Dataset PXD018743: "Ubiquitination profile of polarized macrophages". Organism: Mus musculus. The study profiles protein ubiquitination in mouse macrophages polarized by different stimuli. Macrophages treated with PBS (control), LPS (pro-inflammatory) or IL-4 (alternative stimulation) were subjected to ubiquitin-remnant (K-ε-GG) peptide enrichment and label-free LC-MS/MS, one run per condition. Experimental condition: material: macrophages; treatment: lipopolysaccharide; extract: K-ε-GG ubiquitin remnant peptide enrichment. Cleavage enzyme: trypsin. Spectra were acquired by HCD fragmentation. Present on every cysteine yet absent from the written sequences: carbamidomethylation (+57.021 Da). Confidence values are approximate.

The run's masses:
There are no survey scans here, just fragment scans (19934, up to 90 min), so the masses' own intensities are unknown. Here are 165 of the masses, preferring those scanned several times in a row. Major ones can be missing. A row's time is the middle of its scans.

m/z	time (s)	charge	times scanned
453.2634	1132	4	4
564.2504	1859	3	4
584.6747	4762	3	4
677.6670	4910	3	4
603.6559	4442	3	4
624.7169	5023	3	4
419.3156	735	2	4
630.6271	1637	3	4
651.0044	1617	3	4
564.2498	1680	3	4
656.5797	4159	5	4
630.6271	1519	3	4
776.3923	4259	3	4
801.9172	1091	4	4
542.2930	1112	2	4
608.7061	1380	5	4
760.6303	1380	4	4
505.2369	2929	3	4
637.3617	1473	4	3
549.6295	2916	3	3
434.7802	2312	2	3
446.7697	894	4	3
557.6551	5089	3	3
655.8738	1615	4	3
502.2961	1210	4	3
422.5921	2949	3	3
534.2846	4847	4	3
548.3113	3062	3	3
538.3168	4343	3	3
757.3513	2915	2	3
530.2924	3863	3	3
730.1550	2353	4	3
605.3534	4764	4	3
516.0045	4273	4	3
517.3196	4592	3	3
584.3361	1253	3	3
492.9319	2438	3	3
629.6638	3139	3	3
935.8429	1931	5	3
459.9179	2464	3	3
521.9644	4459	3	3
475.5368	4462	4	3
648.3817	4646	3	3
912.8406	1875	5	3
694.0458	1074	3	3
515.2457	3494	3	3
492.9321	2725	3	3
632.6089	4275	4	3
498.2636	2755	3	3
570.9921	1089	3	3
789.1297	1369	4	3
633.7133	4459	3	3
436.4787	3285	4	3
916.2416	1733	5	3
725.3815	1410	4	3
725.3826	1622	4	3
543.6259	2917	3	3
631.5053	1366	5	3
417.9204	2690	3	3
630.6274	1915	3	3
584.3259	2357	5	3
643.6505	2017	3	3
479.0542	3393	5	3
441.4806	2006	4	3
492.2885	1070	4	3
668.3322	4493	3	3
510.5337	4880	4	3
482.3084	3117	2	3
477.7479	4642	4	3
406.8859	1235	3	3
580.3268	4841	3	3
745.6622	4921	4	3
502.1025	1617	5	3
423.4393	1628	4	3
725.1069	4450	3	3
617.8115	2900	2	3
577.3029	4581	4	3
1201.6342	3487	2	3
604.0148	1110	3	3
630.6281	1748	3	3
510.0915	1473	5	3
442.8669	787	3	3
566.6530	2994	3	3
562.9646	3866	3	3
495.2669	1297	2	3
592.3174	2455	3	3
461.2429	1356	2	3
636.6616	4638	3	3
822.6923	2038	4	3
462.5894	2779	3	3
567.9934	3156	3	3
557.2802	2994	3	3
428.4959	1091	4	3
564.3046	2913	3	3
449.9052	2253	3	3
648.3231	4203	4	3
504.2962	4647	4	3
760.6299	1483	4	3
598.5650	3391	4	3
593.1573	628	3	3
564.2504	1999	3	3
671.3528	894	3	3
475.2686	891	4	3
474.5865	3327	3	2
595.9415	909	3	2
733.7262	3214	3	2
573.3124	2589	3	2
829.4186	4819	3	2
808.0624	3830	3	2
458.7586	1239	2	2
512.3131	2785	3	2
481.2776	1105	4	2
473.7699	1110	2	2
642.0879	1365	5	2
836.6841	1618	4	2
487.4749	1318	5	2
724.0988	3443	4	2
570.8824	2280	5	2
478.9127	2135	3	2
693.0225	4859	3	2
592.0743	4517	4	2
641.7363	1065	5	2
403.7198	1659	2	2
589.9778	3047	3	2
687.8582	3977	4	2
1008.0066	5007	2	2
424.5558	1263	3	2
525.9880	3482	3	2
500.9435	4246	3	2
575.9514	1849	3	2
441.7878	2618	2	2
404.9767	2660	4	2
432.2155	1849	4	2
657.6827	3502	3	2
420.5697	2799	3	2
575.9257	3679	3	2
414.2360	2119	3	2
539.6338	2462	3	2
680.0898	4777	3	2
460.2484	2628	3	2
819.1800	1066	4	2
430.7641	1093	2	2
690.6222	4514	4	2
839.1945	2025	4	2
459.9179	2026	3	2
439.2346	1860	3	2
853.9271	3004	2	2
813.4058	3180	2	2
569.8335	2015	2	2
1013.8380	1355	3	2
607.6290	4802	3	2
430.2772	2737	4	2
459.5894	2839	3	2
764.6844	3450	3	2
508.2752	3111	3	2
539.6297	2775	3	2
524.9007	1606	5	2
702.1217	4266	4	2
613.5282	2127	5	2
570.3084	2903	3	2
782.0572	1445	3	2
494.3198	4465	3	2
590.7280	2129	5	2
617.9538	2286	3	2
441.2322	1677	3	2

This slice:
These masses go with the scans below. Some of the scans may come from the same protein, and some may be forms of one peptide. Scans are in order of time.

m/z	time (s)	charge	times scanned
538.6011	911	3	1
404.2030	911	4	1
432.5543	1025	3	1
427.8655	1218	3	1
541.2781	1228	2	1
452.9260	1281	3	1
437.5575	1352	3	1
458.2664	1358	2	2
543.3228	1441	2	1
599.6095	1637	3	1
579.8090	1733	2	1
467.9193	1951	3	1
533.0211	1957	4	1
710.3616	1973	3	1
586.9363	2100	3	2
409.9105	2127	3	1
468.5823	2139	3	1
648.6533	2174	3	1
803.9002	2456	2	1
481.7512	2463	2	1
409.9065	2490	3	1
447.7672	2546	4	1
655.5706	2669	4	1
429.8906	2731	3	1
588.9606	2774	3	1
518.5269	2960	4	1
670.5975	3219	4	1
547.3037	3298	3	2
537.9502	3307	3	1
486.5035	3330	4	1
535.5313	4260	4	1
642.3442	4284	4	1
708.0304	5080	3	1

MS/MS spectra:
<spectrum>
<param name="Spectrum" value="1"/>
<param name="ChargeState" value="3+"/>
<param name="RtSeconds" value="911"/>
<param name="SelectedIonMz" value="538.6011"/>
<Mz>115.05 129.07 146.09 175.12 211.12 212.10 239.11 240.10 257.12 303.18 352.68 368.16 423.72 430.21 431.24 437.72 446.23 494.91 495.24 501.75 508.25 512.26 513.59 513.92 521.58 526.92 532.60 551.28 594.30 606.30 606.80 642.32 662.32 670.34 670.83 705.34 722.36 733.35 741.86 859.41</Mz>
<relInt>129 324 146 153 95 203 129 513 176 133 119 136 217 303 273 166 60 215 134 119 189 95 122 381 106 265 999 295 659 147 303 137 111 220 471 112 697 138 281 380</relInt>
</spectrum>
Leading candidate: QQQQK[GG]HQYQQR (confidence 99%)
Source protein: Eukaryotic translation initiation factor 3 subunit H (Eif3h, Q91WK2)
Fragment assignments: y1 = 175.12, b2-H2O = 239.11, b2-NH3 = 240.10, b2 = 257.12, y2 = 303.18, b3-NH3 = 368.16, y6^2+ = 430.21, y3 = 431.24, b6-H2O^2+ = 437.72, b7-H2O^2+ = 501.75, parent-H2O^3+ = 532.60, y7^2+ = 551.28, y4 = 594.30, y8-NH3^2+ = 606.80, y9-NH3^2+ = 670.83, y5-NH3 = 705.34, y5 = 722.36, y6 = 859.41

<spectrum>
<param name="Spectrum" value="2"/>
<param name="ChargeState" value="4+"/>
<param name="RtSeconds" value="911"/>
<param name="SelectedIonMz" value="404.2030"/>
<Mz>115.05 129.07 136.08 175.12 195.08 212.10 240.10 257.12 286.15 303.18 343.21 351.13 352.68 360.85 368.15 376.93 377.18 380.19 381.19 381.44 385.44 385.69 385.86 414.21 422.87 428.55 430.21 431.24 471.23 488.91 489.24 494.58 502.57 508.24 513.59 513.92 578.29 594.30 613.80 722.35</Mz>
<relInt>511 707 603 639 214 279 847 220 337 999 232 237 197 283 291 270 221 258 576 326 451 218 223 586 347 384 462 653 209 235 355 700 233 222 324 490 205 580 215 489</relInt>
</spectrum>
The same neutral mass as scan 1, at another charge and at about the same time. The peaks in common include that scan's b2, y1, y2, y3, y4, y5 and y6^2+.
Leading candidate: QQQQK[GG]HQYQQR (confidence 99%)
Source protein: Eukaryotic translation initiation factor 3 subunit H (Eif3h, Q91WK2)
Fragment assignments: immonium Y = 136.08, y1 = 175.12, b2-NH3 = 240.10, b2 = 257.12, y2-NH3 = 286.15, y2 = 303.18, b3-NH3 = 368.15, y3-NH3 = 414.21, y6^2+ = 430.21, y3 = 431.24, y4 = 594.30, y5 = 722.35

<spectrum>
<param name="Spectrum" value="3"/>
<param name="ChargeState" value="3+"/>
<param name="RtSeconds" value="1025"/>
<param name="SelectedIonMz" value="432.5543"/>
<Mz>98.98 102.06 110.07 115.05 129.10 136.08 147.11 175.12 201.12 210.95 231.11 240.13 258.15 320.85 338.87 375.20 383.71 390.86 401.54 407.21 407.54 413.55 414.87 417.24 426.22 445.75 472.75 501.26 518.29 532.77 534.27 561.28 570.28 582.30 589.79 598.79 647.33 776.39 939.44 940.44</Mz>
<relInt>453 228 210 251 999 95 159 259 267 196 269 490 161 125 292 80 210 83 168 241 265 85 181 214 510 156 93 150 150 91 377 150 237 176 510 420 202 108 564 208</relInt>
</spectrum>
Leading candidate: VEKYEEK[GG]EK (confidence 99%)
Source protein: Bridging integrator 3 (Bin3, Q9JI08)
Fragment assignments: immonium E = 102.06, y1-H2O = 129.10, immonium Y = 136.08, y1 = 147.11, a2 = 201.12, y2-H2O = 258.15, y3-NH3 = 501.26, y3 = 518.29, y7^2+ = 534.27, y8-H2O^2+ = 589.79, y8^2+ = 598.79, y4 = 647.33, y5 = 776.39, y6 = 939.44

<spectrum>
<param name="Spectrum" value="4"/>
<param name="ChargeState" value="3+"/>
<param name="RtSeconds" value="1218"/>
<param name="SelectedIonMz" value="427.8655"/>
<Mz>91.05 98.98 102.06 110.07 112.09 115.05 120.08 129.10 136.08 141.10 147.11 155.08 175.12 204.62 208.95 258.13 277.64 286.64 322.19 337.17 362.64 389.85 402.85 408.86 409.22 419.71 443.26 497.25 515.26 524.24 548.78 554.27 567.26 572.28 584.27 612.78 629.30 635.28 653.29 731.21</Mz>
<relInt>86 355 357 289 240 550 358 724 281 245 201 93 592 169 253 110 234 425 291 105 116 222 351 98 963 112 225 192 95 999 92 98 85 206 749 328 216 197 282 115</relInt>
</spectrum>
Leading candidate: RK[GG]DDEDSFR (confidence 95%)
Source protein: 5'-3' exoribonuclease 2 (Xrn2, Q9DBR1)
Fragment assignments: immonium E = 102.06, immonium R-NH3 = 112.09, immonium F = 120.08, y1 = 175.12, y2 = 322.19, y3 = 409.22, y4 = 524.24, b4 = 629.30, y5-H2O = 635.28, y5 = 653.29

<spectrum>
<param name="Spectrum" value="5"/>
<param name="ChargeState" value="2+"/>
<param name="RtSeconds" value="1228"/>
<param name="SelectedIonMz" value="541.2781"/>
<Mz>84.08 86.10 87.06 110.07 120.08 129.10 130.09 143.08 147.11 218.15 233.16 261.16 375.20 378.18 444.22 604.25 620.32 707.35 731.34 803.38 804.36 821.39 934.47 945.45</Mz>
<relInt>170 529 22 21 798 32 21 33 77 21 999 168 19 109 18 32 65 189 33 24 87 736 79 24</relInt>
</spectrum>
Leading candidate: FINSK[GG]CAK (confidence 99%)
Source protein: N-alpha-acetyltransferase 15, NatA auxiliary subunit (Naa15, Q80UM3) (or a close relative)
Fragment assignments: immonium K-NH3 = 84.08, immonium L/I = 86.10, immonium N = 87.06, immonium F = 120.08, y1-H2O = 129.10, y1-NH3 = 130.09, y1 = 147.11, y2 = 218.15, a2 = 233.16, b2 = 261.16, b3 = 375.20, y3 = 378.18, b4-H2O = 444.22, NSK[GG]C internal = 604.25, y4 = 620.32, y5 = 707.35, y6-H2O = 803.38, y6-NH3 = 804.36, y6 = 821.39, y7 = 934.47

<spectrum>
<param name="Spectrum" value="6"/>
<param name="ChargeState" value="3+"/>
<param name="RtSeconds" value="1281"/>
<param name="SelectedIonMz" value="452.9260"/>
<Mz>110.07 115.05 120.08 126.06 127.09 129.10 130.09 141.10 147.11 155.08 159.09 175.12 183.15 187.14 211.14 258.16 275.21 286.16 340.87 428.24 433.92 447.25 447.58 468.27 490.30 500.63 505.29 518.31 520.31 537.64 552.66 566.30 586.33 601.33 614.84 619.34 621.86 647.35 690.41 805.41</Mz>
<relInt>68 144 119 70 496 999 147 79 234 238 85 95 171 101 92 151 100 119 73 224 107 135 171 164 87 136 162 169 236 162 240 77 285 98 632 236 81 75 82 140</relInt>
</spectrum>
Leading candidate: KPLEK[GG]EGWKK (confidence 98%)
Source protein: Catenin delta-1 (Ctnnd1, P30999)
Fragment assignments: y1-H2O = 129.10, y1-NH3 = 130.09, y1 = 147.11, immonium W = 159.09, y2 = 275.21, parent-NH3^3+ = 447.25, parent-NH3^3+ iso1 = 447.58, y4 = 518.31, y9^2+ = 614.84, y5 = 647.35

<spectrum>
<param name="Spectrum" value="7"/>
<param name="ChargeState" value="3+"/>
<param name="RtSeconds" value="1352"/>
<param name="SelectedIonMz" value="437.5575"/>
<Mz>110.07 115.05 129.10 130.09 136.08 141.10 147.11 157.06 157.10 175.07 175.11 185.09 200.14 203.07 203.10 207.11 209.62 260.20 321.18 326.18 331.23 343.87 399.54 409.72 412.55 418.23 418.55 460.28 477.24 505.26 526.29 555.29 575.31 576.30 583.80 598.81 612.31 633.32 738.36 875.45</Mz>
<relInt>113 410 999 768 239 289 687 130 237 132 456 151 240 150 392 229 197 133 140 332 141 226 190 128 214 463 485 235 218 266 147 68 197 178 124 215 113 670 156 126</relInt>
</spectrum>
Leading candidate: SDKK[GG]YDEAIK (confidence 55%) / SDK[GG]KYDEAIK (confidence 40%)
Source protein: N-alpha-acetyltransferase 15, NatA auxiliary subunit (Naa15, Q80UM3) (or a close relative)
Fragment assignments (first sequence): y1-H2O = 129.10, y1-NH3 = 130.09, immonium Y = 136.08, y1 = 147.11, a2 = 175.07, b2 = 203.07, y2 = 260.20, y3 = 331.23, y4 = 460.28, b4-H2O = 555.29, y5 = 575.31, y9^2+ = 612.31, y6 = 738.36

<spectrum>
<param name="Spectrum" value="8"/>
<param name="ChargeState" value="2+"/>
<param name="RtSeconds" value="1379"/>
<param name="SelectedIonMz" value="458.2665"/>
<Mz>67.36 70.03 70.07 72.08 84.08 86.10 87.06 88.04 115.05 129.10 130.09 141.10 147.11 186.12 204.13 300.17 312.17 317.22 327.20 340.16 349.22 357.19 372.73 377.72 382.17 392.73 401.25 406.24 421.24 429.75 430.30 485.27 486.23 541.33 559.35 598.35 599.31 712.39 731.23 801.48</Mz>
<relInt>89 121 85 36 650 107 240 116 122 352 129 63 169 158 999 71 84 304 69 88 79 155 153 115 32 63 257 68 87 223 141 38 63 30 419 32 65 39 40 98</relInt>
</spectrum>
Leading candidate: NK[GG]ELIGK (confidence 98%)
Source protein: Catenin delta-1 (Ctnnd1, P30999) (or a close relative)
Fragment assignments: immonium K-NH3 = 84.08, immonium L/I = 86.10, a1 = 87.06, y1-H2O = 129.10, y1-NH3 = 130.09, y1 = 147.11, y2-H2O = 186.12, y2 = 204.13, b4^2+ = 300.17, y3 = 317.22, b2-NH3 = 340.16, b2 = 357.19, y6-NH3^2+ = 392.73, y6^2+ = 401.25, y4 = 430.30, K[GG]EL internal = 485.27, b3 = 486.23, y5-H2O = 541.33, y5 = 559.35, K[GG]ELI internal = 598.35, b4 = 599.31, b5 = 712.39, y6 = 801.48

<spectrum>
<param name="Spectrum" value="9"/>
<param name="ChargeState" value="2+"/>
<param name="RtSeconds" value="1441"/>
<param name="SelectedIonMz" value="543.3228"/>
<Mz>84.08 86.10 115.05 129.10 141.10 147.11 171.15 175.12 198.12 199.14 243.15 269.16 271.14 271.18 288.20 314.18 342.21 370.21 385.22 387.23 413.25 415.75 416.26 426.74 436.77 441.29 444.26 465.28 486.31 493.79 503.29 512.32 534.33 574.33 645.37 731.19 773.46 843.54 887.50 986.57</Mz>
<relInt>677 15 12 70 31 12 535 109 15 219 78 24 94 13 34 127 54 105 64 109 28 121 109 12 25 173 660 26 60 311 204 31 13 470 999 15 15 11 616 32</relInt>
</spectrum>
Leading candidate: VVK[GG]AASGALR (confidence 99%)
Source protein: Catenin delta-1 (Ctnnd1, P30999)
Fragment assignments: immonium L/I = 86.10, a2 = 171.15, y1 = 175.12, b2 = 199.14, y5-H2O^2+ = 243.15, y2-NH3 = 271.18, y2 = 288.20, y7-H2O^2+ = 314.18, y3-NH3 = 342.21, K[GG]AA internal = 385.22, VK[GG]A internal = 413.25, y4 = 416.26, b3 = 441.29, y8^2+ = 444.26, y9^2+ = 493.79, y5 = 503.29, b4 = 512.32, y6 = 574.33, y7 = 645.37, y8 = 887.50, y9 = 986.57

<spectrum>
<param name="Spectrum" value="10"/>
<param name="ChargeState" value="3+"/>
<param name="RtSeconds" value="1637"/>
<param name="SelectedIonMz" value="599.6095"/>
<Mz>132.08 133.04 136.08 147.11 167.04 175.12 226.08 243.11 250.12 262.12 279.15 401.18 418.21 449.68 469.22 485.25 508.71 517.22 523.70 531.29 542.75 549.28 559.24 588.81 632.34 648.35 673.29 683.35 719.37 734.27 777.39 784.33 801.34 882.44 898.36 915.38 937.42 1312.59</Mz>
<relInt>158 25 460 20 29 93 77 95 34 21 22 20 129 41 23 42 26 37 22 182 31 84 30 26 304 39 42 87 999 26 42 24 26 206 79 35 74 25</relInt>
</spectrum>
Leading candidate: NQK[GG]SDNNYSTLNER (confidence 99%)
Source protein: a variant or close relative of Catenin delta-1 (Ctnnd1, P30999)
Fragment assignments: immonium Y = 136.08, y1 = 175.12, b2-NH3 = 226.08, b2 = 243.11, b6^2+ = 401.18, y3 = 418.21, b7-NH3^2+ = 449.68, b3 = 485.25, y4 = 531.29, K[GG]SDN internal = 559.24, y5 = 632.34, y6 = 719.37, b6-NH3 = 784.33, b6 = 801.34, y7 = 882.44, b7-NH3 = 898.36, b7 = 915.38, y11 = 1312.59

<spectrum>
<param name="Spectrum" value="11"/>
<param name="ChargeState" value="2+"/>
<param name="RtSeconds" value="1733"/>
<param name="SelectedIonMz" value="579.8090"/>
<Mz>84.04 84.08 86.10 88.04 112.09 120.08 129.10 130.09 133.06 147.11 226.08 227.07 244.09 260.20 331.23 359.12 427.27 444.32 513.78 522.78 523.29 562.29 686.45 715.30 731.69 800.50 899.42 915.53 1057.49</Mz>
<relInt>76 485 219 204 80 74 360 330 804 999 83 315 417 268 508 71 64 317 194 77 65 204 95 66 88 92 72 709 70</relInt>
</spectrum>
Leading candidate: DQDNK[GG]IAIK (confidence 99%)
Source protein: Catenin delta-1 (Ctnnd1, P30999)
Fragment assignments: immonium Q-NH3 = 84.04, immonium K-NH3 = 84.08, immonium L/I = 86.10, a1 = 88.04, y1-H2O = 129.10, y1-NH3 = 130.09, y1 = 147.11, b2-H2O = 226.08, b2-NH3 = 227.07, b2 = 244.09, y2 = 260.20, y3 = 331.23, b3 = 359.12, K[GG]IA internal = 427.27, y4 = 444.32, y8-NH3^2+ = 513.78, y5 = 686.45, b5 = 715.30, y6 = 800.50, b7 = 899.42, y7 = 915.53

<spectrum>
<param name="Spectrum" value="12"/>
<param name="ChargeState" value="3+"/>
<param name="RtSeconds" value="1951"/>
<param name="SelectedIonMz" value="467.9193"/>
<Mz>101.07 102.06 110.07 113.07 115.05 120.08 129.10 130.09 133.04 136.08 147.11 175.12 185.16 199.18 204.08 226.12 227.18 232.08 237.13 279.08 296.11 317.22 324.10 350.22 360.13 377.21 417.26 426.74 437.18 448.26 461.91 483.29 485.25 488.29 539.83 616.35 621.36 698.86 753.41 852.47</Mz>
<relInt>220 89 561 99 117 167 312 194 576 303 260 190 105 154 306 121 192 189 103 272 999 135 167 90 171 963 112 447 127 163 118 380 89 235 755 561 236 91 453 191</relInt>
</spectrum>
Leading candidate: CYLLVHQAK[GG]R (confidence 99%)
Source protein: RNA cytosine C(5)-methyltransferase NSUN2 (Nsun2, Q1HFZ0)
Fragment assignments: immonium Q = 101.07, immonium H = 110.07, a1 = 133.04, immonium Y = 136.08, y1 = 175.12, LL-CO internal = 199.18, LL internal = 227.18, VH internal = 237.13, a2 = 296.11, b2 = 324.10, y5^2+ = 377.21, y2 = 417.26, y6^2+ = 426.74, b3 = 437.18, parent-H2O^3+ = 461.91, y7^2+ = 483.29, y3 = 488.29, y8^2+ = 539.83, y4 = 616.35, y9^2+ = 621.36, y5 = 753.41, y6 = 852.47

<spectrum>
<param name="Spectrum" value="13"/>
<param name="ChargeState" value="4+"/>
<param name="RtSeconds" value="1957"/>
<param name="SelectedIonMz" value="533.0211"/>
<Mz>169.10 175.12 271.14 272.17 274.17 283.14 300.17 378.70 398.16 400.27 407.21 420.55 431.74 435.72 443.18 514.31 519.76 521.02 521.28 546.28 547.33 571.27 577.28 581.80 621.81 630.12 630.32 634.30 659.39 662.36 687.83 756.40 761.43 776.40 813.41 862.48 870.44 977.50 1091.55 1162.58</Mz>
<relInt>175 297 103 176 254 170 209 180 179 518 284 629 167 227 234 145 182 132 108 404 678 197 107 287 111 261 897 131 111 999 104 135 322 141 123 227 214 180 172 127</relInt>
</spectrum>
Leading candidate: GK[GG]KPTEDPANDTVDFPKR (confidence 85%) / GKK[GG]PTEDPANDTVDFPKR (confidence 15%)
Source protein: Catenin delta-1 (Ctnnd1, P30999)
Fragment assignments (first sequence): PA internal = 169.10, y1 = 175.12, a2 = 272.17, y4^2+ = 274.17, b2-NH3 = 283.14, b2 = 300.17, y3 = 400.27, y11^3+ = 420.55, y7^2+ = 431.74, b7^2+ = 435.72, PTED internal = 443.18, b9^2+ = 519.76, y9^2+ = 546.28, y4 = 547.33, y10^2+ = 581.80, y11-NH3^2+ = 621.81, y11^2+ = 630.32, b11^2+ = 634.30, y5 = 662.36, y12^2+ = 687.83, y6 = 761.43, y7 = 862.48, b7 = 870.44, y8 = 977.50, y9 = 1091.55, y10 = 1162.58

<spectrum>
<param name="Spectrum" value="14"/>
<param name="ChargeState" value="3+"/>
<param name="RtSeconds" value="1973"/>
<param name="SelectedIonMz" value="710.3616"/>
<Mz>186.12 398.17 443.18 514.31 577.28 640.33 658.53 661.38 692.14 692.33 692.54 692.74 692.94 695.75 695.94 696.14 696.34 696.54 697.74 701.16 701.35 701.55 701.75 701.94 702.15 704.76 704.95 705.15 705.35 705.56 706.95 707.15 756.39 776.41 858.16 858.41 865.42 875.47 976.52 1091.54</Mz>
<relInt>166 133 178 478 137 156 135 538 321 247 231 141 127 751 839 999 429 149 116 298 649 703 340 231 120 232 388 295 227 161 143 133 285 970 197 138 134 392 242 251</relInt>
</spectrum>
Leading candidate: GKKPTEDPANDTVDFPK[GG]R (confidence 90%)
Source protein: Catenin delta-1 (Ctnnd1, P30999)
Fragment assignments: b2 = 186.12, DPAN internal = 398.17, PTED internal = 443.18, y3 = 514.31, b11^2+ = 577.28, y4 = 661.38, b7 = 756.39, y5 = 776.41, y6 = 875.47, y7 = 976.52, y8 = 1091.54

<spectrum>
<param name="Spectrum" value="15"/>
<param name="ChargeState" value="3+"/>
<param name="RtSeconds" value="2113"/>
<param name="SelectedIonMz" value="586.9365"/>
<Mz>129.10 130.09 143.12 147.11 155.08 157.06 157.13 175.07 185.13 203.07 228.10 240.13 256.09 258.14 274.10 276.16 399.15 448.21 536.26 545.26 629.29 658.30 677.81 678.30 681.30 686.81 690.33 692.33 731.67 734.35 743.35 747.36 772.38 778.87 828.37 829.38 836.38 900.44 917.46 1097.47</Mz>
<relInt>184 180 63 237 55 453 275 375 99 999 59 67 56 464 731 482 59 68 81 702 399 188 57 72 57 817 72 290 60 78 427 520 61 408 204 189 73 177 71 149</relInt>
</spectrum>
Leading candidate: SDALDGEK[GG]HFPGDEK (confidence 99%)
Source protein: CMRF35-like molecule 3 (Cd300ld3, Q6SJQ5)
Fragment assignments: y1-H2O = 129.10, y1-NH3 = 130.09, y1 = 147.11, PG internal = 155.08, AL-CO internal = 157.13, a2 = 175.07, AL internal = 185.13, b2 = 203.07, b3-H2O = 256.09, y2-H2O = 258.14, b3 = 274.10, y2 = 276.16, PGDE internal = 399.15, y4 = 448.21, y8^2+ = 536.26, y5 = 545.26, y10^2+ = 629.29, y11-H2O^2+ = 677.81, y11-NH3^2+ = 678.30, y11^2+ = 686.81, y6 = 692.33, y12-H2O^2+ = 734.35, y12^2+ = 743.35, y13^2+ = 778.87, y7 = 829.38, y14^2+ = 836.38

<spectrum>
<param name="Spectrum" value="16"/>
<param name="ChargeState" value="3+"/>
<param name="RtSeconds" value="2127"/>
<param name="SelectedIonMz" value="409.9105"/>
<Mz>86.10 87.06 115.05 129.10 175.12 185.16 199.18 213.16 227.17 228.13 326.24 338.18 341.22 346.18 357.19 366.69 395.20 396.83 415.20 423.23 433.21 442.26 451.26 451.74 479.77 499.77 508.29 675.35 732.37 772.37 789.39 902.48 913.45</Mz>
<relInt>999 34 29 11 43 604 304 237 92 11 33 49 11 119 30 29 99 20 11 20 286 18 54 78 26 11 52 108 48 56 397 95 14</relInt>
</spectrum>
Leading candidate: LVLINK[GG]SGNR (confidence 99%)
Source protein: Catenin delta-1 (Ctnnd1, P30999)
Fragment assignments: immonium L/I = 86.10, immonium N = 87.06, y1 = 175.12, a2 = 185.16, LI-CO internal = 199.18, b2 = 213.16, LI internal = 227.17, IN internal = 228.13, b3 = 326.24, y5^2+ = 338.18, LIN internal = 341.22, y3 = 346.18, NK[GG] internal = 357.19, y6^2+ = 395.20, y4-H2O = 415.20, y4 = 433.21, y7^2+ = 451.74, y8-NH3^2+ = 499.77, y8^2+ = 508.29, y5 = 675.35, y6-NH3 = 772.37, y6 = 789.39, y7 = 902.48

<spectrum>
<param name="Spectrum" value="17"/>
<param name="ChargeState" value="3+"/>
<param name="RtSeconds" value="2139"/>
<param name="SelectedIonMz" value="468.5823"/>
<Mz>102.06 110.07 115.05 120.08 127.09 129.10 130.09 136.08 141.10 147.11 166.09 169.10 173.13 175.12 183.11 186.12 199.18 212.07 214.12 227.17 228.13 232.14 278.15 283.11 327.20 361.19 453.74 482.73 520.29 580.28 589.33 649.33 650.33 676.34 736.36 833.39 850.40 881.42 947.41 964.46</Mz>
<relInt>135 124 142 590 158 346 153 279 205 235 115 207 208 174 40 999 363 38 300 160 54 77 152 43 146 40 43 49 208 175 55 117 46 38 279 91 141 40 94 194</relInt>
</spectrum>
Leading candidate: NVLLNNSEK[GG]MK (confidence 99%)
Source protein: RNA cytosine C(5)-methyltransferase NSUN2 (Nsun2, Q1HFZ0)
Fragment assignments: immonium E = 102.06, y1-H2O = 129.10, y1-NH3 = 130.09, y1 = 147.11, a2 = 186.12, LL-CO internal = 199.18, b2 = 214.12, LL internal = 227.17, LN internal = 228.13, y2 = 278.15, b3 = 327.20, y7^2+ = 482.73, y3 = 520.29, y4 = 649.33, y5 = 736.36, y6-NH3 = 833.39, y6 = 850.40, y7-NH3 = 947.41, y7 = 964.46

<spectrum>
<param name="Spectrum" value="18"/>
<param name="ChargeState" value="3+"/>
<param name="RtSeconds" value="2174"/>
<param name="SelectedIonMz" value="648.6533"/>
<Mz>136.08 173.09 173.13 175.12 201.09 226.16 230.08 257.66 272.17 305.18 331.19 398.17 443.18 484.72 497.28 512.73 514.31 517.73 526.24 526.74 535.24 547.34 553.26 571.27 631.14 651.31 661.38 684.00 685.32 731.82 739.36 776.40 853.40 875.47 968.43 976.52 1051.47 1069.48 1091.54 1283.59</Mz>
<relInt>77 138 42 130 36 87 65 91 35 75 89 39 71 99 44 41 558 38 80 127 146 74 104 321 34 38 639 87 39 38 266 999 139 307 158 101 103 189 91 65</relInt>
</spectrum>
Relative to scan 14, this peptide measures about 185.12 Da lighter. Shared peaks include that scan's y3, y4, y5, y6, y7 and y8. Moved by the same mass, divided by the ion's charge: that scan's b7 to 571.27 (b5 here), b11^2+ to 484.72 (b9^2+ here).
Leading candidate: KPTEDPANDTVDFPK[GG]R (confidence 99%)
Source protein: Catenin delta-1 (Ctnnd1, P30999)
Fragment assignments: y1 = 175.12, b2 = 226.16, ND internal = 230.08, y3^2+ = 257.66, y4^2+ = 331.19, DPAN internal = 398.17, PTED internal = 443.18, b9^2+ = 484.72, y3-NH3 = 497.28, y3 = 514.31, b10-H2O^2+ = 526.24, b10-NH3^2+ = 526.74, b10^2+ = 535.24, b5-H2O = 553.26, b5 = 571.27, y4 = 661.38, b7 = 739.36, y5 = 776.40, b8 = 853.40, y6 = 875.47, b9 = 968.43, y7 = 976.52, b10-H2O = 1051.47, b10 = 1069.48, y8 = 1091.54

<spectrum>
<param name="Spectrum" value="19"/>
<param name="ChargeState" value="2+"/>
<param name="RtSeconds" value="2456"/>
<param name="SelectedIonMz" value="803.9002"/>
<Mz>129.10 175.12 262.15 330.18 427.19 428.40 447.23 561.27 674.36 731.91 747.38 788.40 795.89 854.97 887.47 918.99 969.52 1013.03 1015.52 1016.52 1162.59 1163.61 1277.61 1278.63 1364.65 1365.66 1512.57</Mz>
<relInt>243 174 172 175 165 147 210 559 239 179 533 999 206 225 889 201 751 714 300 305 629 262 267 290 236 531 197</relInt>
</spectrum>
Leading candidate: K[GG]SDFQVNLNNASR (confidence 99%)
Source protein: Catenin delta-1 (Ctnnd1, P30999)
Fragment assignments: y1 = 175.12, y2 = 262.15, b2 = 330.18, b3-H2O = 427.19, y4 = 447.23, y5 = 561.27, y6 = 674.36, y7 = 788.40, y8 = 887.47, y9 = 1015.52, y9 iso1 = 1016.52, y10 = 1162.59, y11 = 1277.61, y12 = 1364.65

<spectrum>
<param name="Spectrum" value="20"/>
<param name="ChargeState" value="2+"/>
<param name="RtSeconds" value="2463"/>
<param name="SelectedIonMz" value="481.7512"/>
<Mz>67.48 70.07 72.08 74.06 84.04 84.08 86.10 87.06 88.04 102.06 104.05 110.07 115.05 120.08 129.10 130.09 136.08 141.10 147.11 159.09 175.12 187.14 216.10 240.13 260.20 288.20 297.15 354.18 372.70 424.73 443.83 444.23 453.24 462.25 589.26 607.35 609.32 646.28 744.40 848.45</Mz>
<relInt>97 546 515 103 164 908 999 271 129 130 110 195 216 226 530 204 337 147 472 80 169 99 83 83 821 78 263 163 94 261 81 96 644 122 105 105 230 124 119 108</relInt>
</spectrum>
Leading candidate: [Gln->pyro-Glu]-QK[GG]FSDLK (confidence 99%)
Source protein: Catenin delta-1 (Ctnnd1, P30999)
Fragment assignments: a1 = 84.04, immonium K-NH3 = 84.08, immonium L/I = 86.10, immonium D = 88.04, immonium F = 120.08, y1-H2O = 129.10, y1-NH3 = 130.09, y1 = 147.11, y2 = 260.20, b2 = 354.18, y4 = 462.25, y5 = 609.32

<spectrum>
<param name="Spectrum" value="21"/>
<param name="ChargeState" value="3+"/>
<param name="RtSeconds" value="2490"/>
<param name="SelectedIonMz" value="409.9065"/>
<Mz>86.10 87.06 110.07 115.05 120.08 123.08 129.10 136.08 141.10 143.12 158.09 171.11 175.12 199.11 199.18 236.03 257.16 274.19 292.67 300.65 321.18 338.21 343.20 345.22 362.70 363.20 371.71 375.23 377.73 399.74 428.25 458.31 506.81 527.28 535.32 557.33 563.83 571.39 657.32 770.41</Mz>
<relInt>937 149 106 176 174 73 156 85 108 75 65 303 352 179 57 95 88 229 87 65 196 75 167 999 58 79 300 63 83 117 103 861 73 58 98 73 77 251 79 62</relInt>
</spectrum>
Leading candidate: TPSEK[GG]LLAVR (confidence 99%)
Source protein: N-lysine methyltransferase SMYD2 (Smyd2, Q8R5A0)
Fragment assignments: immonium L/I = 86.10, y1-NH3 = 158.09, a2 = 171.11, y1 = 175.12, b2 = 199.11, y2-NH3 = 257.16, y2 = 274.19, y3 = 345.22, y4 = 458.31, y9^2+ = 563.83, y5 = 571.39, b5 = 657.32, b6 = 770.41

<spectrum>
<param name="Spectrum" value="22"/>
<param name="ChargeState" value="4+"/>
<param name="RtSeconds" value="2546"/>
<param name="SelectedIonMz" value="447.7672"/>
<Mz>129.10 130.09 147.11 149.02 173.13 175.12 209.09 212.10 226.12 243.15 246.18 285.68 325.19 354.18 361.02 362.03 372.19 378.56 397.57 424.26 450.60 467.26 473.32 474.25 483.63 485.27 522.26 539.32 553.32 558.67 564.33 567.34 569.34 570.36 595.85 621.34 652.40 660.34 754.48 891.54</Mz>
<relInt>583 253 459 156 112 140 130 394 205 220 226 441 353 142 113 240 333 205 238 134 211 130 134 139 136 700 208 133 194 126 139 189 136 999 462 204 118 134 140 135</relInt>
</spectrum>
Leading candidate: NKELIGK[GG]HAIPNLVK (confidence 99%)
Source protein: Catenin delta-1 (Ctnnd1, P30999)
Fragment assignments: y1-H2O = 129.10, y1-NH3 = 130.09, y1 = 147.11, PN internal = 212.10, b2-NH3 = 226.12, b2 = 243.15, y2 = 246.18, y5^2+ = 285.68, IPN internal = 325.19, b3-H2O = 354.18, b3 = 372.19, y9^3+ = 378.56, y10^3+ = 397.57, PNLV internal = 424.26, b4-H2O = 467.26, b4 = 485.27, y14^3+ = 558.67, K[GG]HAI internal = 564.33, y9^2+ = 567.34, y5 = 570.36, y10^2+ = 595.85, y11^2+ = 652.40, y7 = 754.48, y8 = 891.54

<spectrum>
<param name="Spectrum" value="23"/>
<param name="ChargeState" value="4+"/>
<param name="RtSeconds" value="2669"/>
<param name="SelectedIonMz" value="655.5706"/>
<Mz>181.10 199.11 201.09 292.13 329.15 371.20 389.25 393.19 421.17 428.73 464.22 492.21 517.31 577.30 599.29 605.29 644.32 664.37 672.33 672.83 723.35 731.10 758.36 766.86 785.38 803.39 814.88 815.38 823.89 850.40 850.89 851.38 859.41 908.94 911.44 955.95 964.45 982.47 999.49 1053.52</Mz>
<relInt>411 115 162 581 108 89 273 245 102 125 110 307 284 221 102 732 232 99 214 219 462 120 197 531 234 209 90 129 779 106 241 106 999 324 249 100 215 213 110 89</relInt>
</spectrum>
Leading candidate: YQEALPTVANSTGPHAASCFGAK[GG]K (confidence 95%)
Source protein: Catenin delta-1 (Ctnnd1, P30999)
Fragment assignments: PT-H2O internal = 181.10, PT internal = 199.11, EA internal = 201.09, b2 = 292.13, QEA internal = 329.15, GAK[GG] internal = 371.20, y2 = 389.25, b3 = 421.17, b4 = 492.21, y4 = 517.31, a5 = 577.30, b5 = 605.29, y11^2+ = 644.32, y5 = 664.37, y19^3+ = 672.33, y12^2+ = 672.83, y13^2+ = 723.35, y14-NH3^2+ = 758.36, y14^2+ = 766.86, b7-H2O = 785.38, b7 = 803.39, y15-H2O^2+ = 814.88, y15-NH3^2+ = 815.38, y15^2+ = 823.89, y16-H2O^2+ = 850.40, y16-NH3^2+ = 850.89, y16^2+ = 859.41, y17^2+ = 908.94, y7 = 911.44, y8-H2O = 964.45, y8 = 982.47, y19-NH3^2+ = 999.49, y9 = 1053.52

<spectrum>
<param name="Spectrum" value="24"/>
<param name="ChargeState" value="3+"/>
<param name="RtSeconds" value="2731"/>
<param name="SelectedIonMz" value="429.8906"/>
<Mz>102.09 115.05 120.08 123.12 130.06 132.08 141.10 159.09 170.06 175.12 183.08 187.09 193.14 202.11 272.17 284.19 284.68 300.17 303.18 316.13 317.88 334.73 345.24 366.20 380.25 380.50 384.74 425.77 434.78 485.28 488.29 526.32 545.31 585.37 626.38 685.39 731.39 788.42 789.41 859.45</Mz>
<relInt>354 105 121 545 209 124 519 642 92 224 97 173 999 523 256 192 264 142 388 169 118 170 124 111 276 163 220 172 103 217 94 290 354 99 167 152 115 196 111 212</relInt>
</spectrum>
Leading candidate: LWEAGWK[GG]QR (confidence 98%)
Source protein: 5'-3' exoribonuclease 2 (Xrn2, Q9DBR1)
Fragment assignments: immonium W = 159.09, y1 = 175.12, a2 = 272.17, b2 = 300.17, y2 = 303.18, y4^2+ = 366.20, y3 = 545.31, y4 = 731.39, y5 = 788.42, y6 = 859.45

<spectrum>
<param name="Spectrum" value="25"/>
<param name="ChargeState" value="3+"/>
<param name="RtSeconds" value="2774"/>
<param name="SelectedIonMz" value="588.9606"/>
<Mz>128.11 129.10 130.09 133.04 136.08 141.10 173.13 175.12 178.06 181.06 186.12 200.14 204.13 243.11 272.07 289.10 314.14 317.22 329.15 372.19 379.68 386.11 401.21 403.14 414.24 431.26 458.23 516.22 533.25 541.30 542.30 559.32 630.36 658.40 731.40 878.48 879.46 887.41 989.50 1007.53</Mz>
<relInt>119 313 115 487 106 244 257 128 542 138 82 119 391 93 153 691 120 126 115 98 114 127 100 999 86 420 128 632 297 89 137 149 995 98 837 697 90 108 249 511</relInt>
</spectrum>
Leading candidate: CQNIK[GG]EFTAQNLGK (confidence 99%)
Source protein: Eukaryotic translation initiation factor 3 subunit H (Eif3h, Q91WK2)
Fragment assignments: y1-H2O = 129.10, y1-NH3 = 130.09, a1 = 133.04, y2-H2O = 186.12, y2 = 204.13, QN internal = 243.11, b2-NH3 = 272.07, b2 = 289.10, AQN internal = 314.14, y3 = 317.22, K[GG]E internal = 372.19, b5^2+ = 379.68, b3-NH3 = 386.11, b3 = 403.14, y4-NH3 = 414.24, y4 = 431.26, b4 = 516.22, y5-NH3 = 542.30, y5 = 559.32, y6 = 630.36, y7 = 731.40, y8 = 878.48, b6 = 887.41, y9-H2O = 989.50

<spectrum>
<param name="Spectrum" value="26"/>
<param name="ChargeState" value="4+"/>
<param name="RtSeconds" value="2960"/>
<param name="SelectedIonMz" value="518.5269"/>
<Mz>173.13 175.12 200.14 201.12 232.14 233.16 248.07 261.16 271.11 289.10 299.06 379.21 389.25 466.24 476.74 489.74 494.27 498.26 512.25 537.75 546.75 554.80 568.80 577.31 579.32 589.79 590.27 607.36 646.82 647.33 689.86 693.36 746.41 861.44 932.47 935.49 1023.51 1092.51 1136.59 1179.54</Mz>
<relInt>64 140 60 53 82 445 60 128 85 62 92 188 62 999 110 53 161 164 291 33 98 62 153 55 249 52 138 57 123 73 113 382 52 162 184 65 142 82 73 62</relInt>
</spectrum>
Leading candidate: KEVHLGACGALK[GG]NISFGR (confidence 99%)
Source protein: Catenin delta-1 (Ctnnd1, P30999)
Fragment assignments: IS-CO internal = 173.13, y1 = 175.12, IS internal = 201.12, y2 = 232.14, GAC internal = 289.10, y3 = 379.21, y4 = 466.24, b9^2+ = 476.74, b4 = 494.27, b13^3+ = 498.26, b10^2+ = 512.25, b11^2+ = 568.80, y5 = 579.32, b5 = 607.36, b12^2+ = 689.86, y6 = 693.36, y7 = 935.49, b10 = 1023.51, b11 = 1136.59

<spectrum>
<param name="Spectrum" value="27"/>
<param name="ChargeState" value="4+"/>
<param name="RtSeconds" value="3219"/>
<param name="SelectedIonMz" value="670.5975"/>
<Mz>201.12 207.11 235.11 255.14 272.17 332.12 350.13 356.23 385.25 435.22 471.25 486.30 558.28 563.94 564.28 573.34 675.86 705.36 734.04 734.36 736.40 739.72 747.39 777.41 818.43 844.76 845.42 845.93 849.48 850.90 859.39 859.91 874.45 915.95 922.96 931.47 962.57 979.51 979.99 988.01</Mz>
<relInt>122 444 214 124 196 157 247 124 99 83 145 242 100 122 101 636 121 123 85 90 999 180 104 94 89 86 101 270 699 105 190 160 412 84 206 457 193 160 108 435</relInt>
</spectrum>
Leading candidate: FSDLK[GG]LNGPQDHNHLLYSTIPR (confidence 99%)
Source protein: Catenin delta-1 (Ctnnd1, P30999)
Fragment assignments: a2 = 207.11, b2 = 235.11, y2-NH3 = 255.14, y2 = 272.17, b3-H2O = 332.12, b3 = 350.13, LK[GG] internal = 356.23, y3 = 385.25, DLK[GG] internal = 471.25, y4 = 486.30, y14^3+ = 564.28, y5 = 573.34, y11^2+ = 675.86, b5 = 705.36, y6 = 736.40, y18^3+ = 739.72, y19^3+ = 777.41, b6 = 818.43, y21^3+ = 844.76, y14^2+ = 845.93, y7 = 849.48, b14-NH3^2+ = 850.90, b14^2+ = 859.39, y15^2+ = 874.45, b15^2+ = 915.95, y16-NH3^2+ = 922.96, y16^2+ = 931.47, y8 = 962.57, y17-NH3^2+ = 979.51, y17^2+ = 988.01

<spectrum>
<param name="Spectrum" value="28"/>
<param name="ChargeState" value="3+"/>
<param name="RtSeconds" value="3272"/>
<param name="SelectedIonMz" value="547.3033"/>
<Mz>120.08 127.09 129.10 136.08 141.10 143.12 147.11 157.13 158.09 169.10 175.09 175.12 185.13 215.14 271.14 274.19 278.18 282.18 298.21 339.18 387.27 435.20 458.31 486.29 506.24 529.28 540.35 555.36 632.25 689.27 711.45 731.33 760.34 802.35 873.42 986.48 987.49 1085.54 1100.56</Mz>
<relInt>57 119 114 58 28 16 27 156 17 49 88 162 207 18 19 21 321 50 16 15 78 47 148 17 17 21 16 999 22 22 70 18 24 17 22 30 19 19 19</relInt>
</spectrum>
Leading candidate: IAIK[GG]NCDGVPALVR (confidence 99%)
Source protein: Catenin delta-1 (Ctnnd1, P30999)
Fragment assignments: PA-CO internal = 141.10, a2 = 157.13, y1-NH3 = 158.09, PA internal = 169.10, y1 = 175.12, b2 = 185.13, y2 = 274.19, y5^2+ = 278.18, PAL internal = 282.18, b3 = 298.21, y3 = 387.27, y4 = 458.31, b4 = 540.35, y5 = 555.36, K[GG]NCD internal = 632.25, y7 = 711.45, b8 = 986.48, b9 = 1085.54, y10 = 1100.56

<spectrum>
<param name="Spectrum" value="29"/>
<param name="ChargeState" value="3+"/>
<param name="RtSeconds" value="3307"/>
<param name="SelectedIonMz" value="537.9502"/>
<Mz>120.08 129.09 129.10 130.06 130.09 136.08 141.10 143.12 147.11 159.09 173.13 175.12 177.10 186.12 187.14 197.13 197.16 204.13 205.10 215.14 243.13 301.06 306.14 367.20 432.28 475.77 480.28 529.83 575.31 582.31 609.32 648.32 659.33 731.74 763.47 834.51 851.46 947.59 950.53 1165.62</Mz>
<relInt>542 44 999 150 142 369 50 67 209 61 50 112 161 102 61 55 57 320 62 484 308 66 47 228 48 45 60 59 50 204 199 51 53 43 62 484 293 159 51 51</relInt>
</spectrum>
Leading candidate: IEGFTNVK[GG]ELYGK (confidence 99%)
Source protein: PDZ domain-containing protein GIPC1 (Gipc1, Q9Z0G0)
Fragment assignments: immonium F = 120.08, y1-H2O = 129.10, y1-NH3 = 130.09, immonium Y = 136.08, y1 = 147.11, GF-CO internal = 177.10, y2-H2O = 186.12, y2 = 204.13, GF internal = 205.10, a2 = 215.14, b2 = 243.13, GFT internal = 306.14, y3 = 367.20, y7^2+ = 475.77, y4 = 480.28, y5 = 609.32, y6 = 851.46, y7 = 950.53, y9 = 1165.62
Likely co-fragmented peptide: KIAFAITAIK (2+, m/z 538.35): y4 = 432.28, y7 = 763.47, y8 = 834.51, y9 = 947.59

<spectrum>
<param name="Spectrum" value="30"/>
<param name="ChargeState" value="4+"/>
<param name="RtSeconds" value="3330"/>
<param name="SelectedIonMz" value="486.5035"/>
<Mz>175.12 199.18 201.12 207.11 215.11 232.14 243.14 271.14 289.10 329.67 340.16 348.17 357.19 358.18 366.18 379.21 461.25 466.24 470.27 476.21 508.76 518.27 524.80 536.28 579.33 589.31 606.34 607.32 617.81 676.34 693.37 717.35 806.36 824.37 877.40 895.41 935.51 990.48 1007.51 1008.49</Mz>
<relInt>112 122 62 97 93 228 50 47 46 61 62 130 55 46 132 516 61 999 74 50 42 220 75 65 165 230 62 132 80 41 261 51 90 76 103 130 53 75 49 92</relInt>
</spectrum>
Compared with scan 26, this peptide measures about 128.09 Da lighter. Recurring here: that scan's y1, y2, y3, y4, y5, y6 and y7. Moved by the same mass: scan 26's b4 to 366.18 (b3 here), b10 to 895.41 (b9 here), b11 to 1008.49 (b10 here).
Leading candidate: EVHLGACGALK[GG]NISFGR (confidence 99%)
Source protein: Catenin delta-1 (Ctnnd1, P30999)
Fragment assignments: y1 = 175.12, a2 = 201.12, y2-NH3 = 215.11, y2 = 232.14, GAC internal = 289.10, b3-H2O = 348.17, K[GG]N internal = 357.19, b3 = 366.18, y3 = 379.21, b4-H2O = 461.25, y4 = 466.24, LK[GG]N internal = 470.27, b5-H2O = 518.27, y8^2+ = 524.80, b5 = 536.28, y5 = 579.33, b6-H2O = 589.31, b6 = 607.32, y6-NH3 = 676.34, y6 = 693.37, b8-H2O = 806.36, b8 = 824.37, b9-H2O = 877.40, b9 = 895.41, y7 = 935.51, b10-H2O = 990.48, b10 = 1008.49

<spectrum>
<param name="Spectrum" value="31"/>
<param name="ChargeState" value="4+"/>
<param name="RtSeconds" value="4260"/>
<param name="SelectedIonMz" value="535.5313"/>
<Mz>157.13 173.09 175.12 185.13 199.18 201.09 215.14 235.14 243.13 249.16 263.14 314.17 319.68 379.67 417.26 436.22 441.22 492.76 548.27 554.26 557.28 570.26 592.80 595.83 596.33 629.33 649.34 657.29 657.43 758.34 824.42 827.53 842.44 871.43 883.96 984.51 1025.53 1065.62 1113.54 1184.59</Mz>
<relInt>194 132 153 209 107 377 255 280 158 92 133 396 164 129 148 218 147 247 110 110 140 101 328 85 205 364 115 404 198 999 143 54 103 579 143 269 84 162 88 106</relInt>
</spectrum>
Leading candidate: QEK[GG]ALSAIAELLTSEHER (confidence 99%)
Source protein: Catenin delta-1 (Ctnnd1, P30999)
Fragment assignments: AL-CO internal = 157.13, AE-CO internal = 173.09, y1 = 175.12, AL internal = 185.13, AE internal = 201.09, LT internal = 215.14, EL internal = 243.13, IAE internal = 314.17, y6^2+ = 379.67, y7^2+ = 436.22, y3 = 441.22, y8^2+ = 492.76, y9-H2O^2+ = 548.27, b4-NH3 = 554.26, y9^2+ = 557.28, y4 = 570.26, y10^2+ = 592.80, y11^2+ = 649.34, y5 = 657.29, y6 = 758.34, b7-H2O = 824.42, b7 = 842.44, y7 = 871.43, y8 = 984.51, y9 = 1113.54, y10 = 1184.59

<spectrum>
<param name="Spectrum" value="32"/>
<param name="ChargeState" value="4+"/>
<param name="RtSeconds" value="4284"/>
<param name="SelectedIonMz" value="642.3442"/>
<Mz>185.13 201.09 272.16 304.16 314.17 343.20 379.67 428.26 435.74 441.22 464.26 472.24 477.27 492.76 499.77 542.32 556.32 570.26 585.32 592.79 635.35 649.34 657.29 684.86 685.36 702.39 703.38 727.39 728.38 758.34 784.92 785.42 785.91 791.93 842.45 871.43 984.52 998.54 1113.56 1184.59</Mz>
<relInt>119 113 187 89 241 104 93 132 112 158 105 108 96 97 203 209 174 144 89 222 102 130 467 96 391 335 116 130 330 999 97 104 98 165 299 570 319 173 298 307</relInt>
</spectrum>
Relative to scan 31, the neutral mass is about 427.25 Da heavier. Shared peaks include scan 31's y6^2+, y7, y8, y8^2+, y9, y10, y10^2+ and y11^2+.
Leading candidate: SALRQEK[GG]ALSAIAELLTSEHER (confidence 99%)
Source protein: Catenin delta-1 (Ctnnd1, P30999)
Fragment assignments: AL internal = 185.13, AE internal = 201.09, b3 = 272.16, y2 = 304.16, IAE internal = 314.17, ALSA internal = 343.20, y6^2+ = 379.67, b4 = 428.26, y3 = 441.22, b7^2+ = 464.26, y8^2+ = 492.76, b8^2+ = 499.77, b5 = 556.32, y4 = 570.26, y10^2+ = 592.79, b11^2+ = 635.35, y11^2+ = 649.34, y5 = 657.29, y12^2+ = 684.86, b6 = 685.36, y13^2+ = 728.38, y6 = 758.34, y14^2+ = 784.92, y14^2+ iso1 = 785.42, b14^2+ = 791.93, y7 = 871.43, y8 = 984.52, b8 = 998.54, y9 = 1113.56, y10 = 1184.59

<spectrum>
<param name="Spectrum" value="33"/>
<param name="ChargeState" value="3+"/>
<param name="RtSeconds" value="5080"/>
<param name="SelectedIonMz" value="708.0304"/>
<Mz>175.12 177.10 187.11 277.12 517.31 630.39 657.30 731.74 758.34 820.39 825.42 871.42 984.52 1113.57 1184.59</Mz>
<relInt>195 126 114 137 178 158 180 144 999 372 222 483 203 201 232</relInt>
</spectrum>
Against scan 31, the neutral mass is about 17.03 Da lighter. Shared peaks include scan 31's y1, y5, y6, y7, y8, y9 and y10. Moved by the same mass: that scan's b7 to 825.42.
Leading candidate: [Gln->pyro-Glu]-QEK[GG]ALSAIAELLTSEHER (confidence 90%)
Source protein: Catenin delta-1 (Ctnnd1, P30999)
Fragment assignments: y1 = 175.12, y4-NH3^2+ = 277.12, y5 = 657.30, y6 = 758.34, b7 = 825.42, y7 = 871.42, y8 = 984.52, y9 = 1113.57, y10 = 1184.59

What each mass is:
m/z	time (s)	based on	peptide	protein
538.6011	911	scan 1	QQQQK[GG]HQYQQR	Eif3h
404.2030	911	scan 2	QQQQK[GG]HQYQQR	Eif3h
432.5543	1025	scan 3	VEKYEEK[GG]EK	Bin3
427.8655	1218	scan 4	RK[GG]DDEDSFR	Xrn2
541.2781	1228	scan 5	FINSK[GG]CAK	Naa15 (or a close relative)
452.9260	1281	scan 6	KPLEK[GG]EGWKK	Ctnnd1
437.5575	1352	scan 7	SDKK[GG]YDEAIK (site uncertain)	Naa15 (or a close relative)
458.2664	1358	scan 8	NK[GG]ELIGK	Ctnnd1 (or a close relative)
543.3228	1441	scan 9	VVK[GG]AASGALR	Ctnnd1
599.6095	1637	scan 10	NQK[GG]SDNNYSTLNER	a variant or close relative of Ctnnd1
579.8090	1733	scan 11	DQDNK[GG]IAIK	Ctnnd1
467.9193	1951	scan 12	CYLLVHQAK[GG]R	Nsun2
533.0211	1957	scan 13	GK[GG]KPTEDPANDTVDFPKR (site uncertain)	Ctnnd1
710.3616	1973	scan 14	GKKPTEDPANDTVDFPK[GG]R	Ctnnd1
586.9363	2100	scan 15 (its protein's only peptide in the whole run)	SDALDGEK[GG]HFPGDEK	Cd300ld3 (rests on one peptide)
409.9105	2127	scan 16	LVLINK[GG]SGNR	Ctnnd1
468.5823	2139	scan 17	NVLLNNSEK[GG]MK	Nsun2
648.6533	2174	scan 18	KPTEDPANDTVDFPK[GG]R	Ctnnd1
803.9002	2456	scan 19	K[GG]SDFQVNLNNASR	Ctnnd1
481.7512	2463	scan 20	[Gln->pyro-Glu]-QK[GG]FSDLK	Ctnnd1
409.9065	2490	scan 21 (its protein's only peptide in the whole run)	TPSEK[GG]LLAVR	Smyd2 (rests on one peptide)
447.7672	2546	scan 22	NKELIGK[GG]HAIPNLVK	Ctnnd1
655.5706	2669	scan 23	YQEALPTVANSTGPHAASCFGAK[GG]K	Ctnnd1
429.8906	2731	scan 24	LWEAGWK[GG]QR	Xrn2
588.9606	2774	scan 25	CQNIK[GG]EFTAQNLGK	Eif3h
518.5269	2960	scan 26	KEVHLGACGALK[GG]NISFGR	Ctnnd1
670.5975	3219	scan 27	FSDLK[GG]LNGPQDHNHLLYSTIPR	Ctnnd1
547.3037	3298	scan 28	IAIK[GG]NCDGVPALVR	Ctnnd1
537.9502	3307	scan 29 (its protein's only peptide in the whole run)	IEGFTNVK[GG]ELYGK	Gipc1 (rests on one peptide)
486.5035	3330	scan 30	EVHLGACGALK[GG]NISFGR	Ctnnd1
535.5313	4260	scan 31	QEK[GG]ALSAIAELLTSEHER	Ctnnd1
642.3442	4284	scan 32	SALRQEK[GG]ALSAIAELLTSEHER	Ctnnd1
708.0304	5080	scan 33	[Gln->pyro-Glu]-QEK[GG]ALSAIAELLTSEHER	Ctnnd1

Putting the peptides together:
- Scans 1, 2 and 25: 2 peptides of Eukaryotic translation initiation factor 3 subunit H (Eif3h, Q91WK2). These scans cover residues 270-280 and 327-340 of its 352 residues.
- Scans 4 and 24: 2 peptides of 5'-3' exoribonuclease 2 (Xrn2, Q9DBR1). These scans cover residues 407-415 and 511-519 of its 951 residues.
- Scans 5 and 7: 2 peptides of N-alpha-acetyltransferase 15, NatA auxiliary subunit (Naa15, Q80UM3). These scans cover residues 92-101 and 443-450 of its 865 residues. Each could also come from a close relative.
- Scans 6, 8, 9, 10, 11, 13, 14, 16, 18, 19, 20, 22, 23, 26, 27, 28, 30, 31, 32 and 33: 18 peptides of Catenin delta-1 (Ctnnd1, P30999) or of its close relatives.
- Scans 12 and 17: 2 peptides of RNA cytosine C(5)-methyltransferase NSUN2 (Nsun2, Q1HFZ0). These scans cover residues 221-230 and 568-578 of its 757 residues.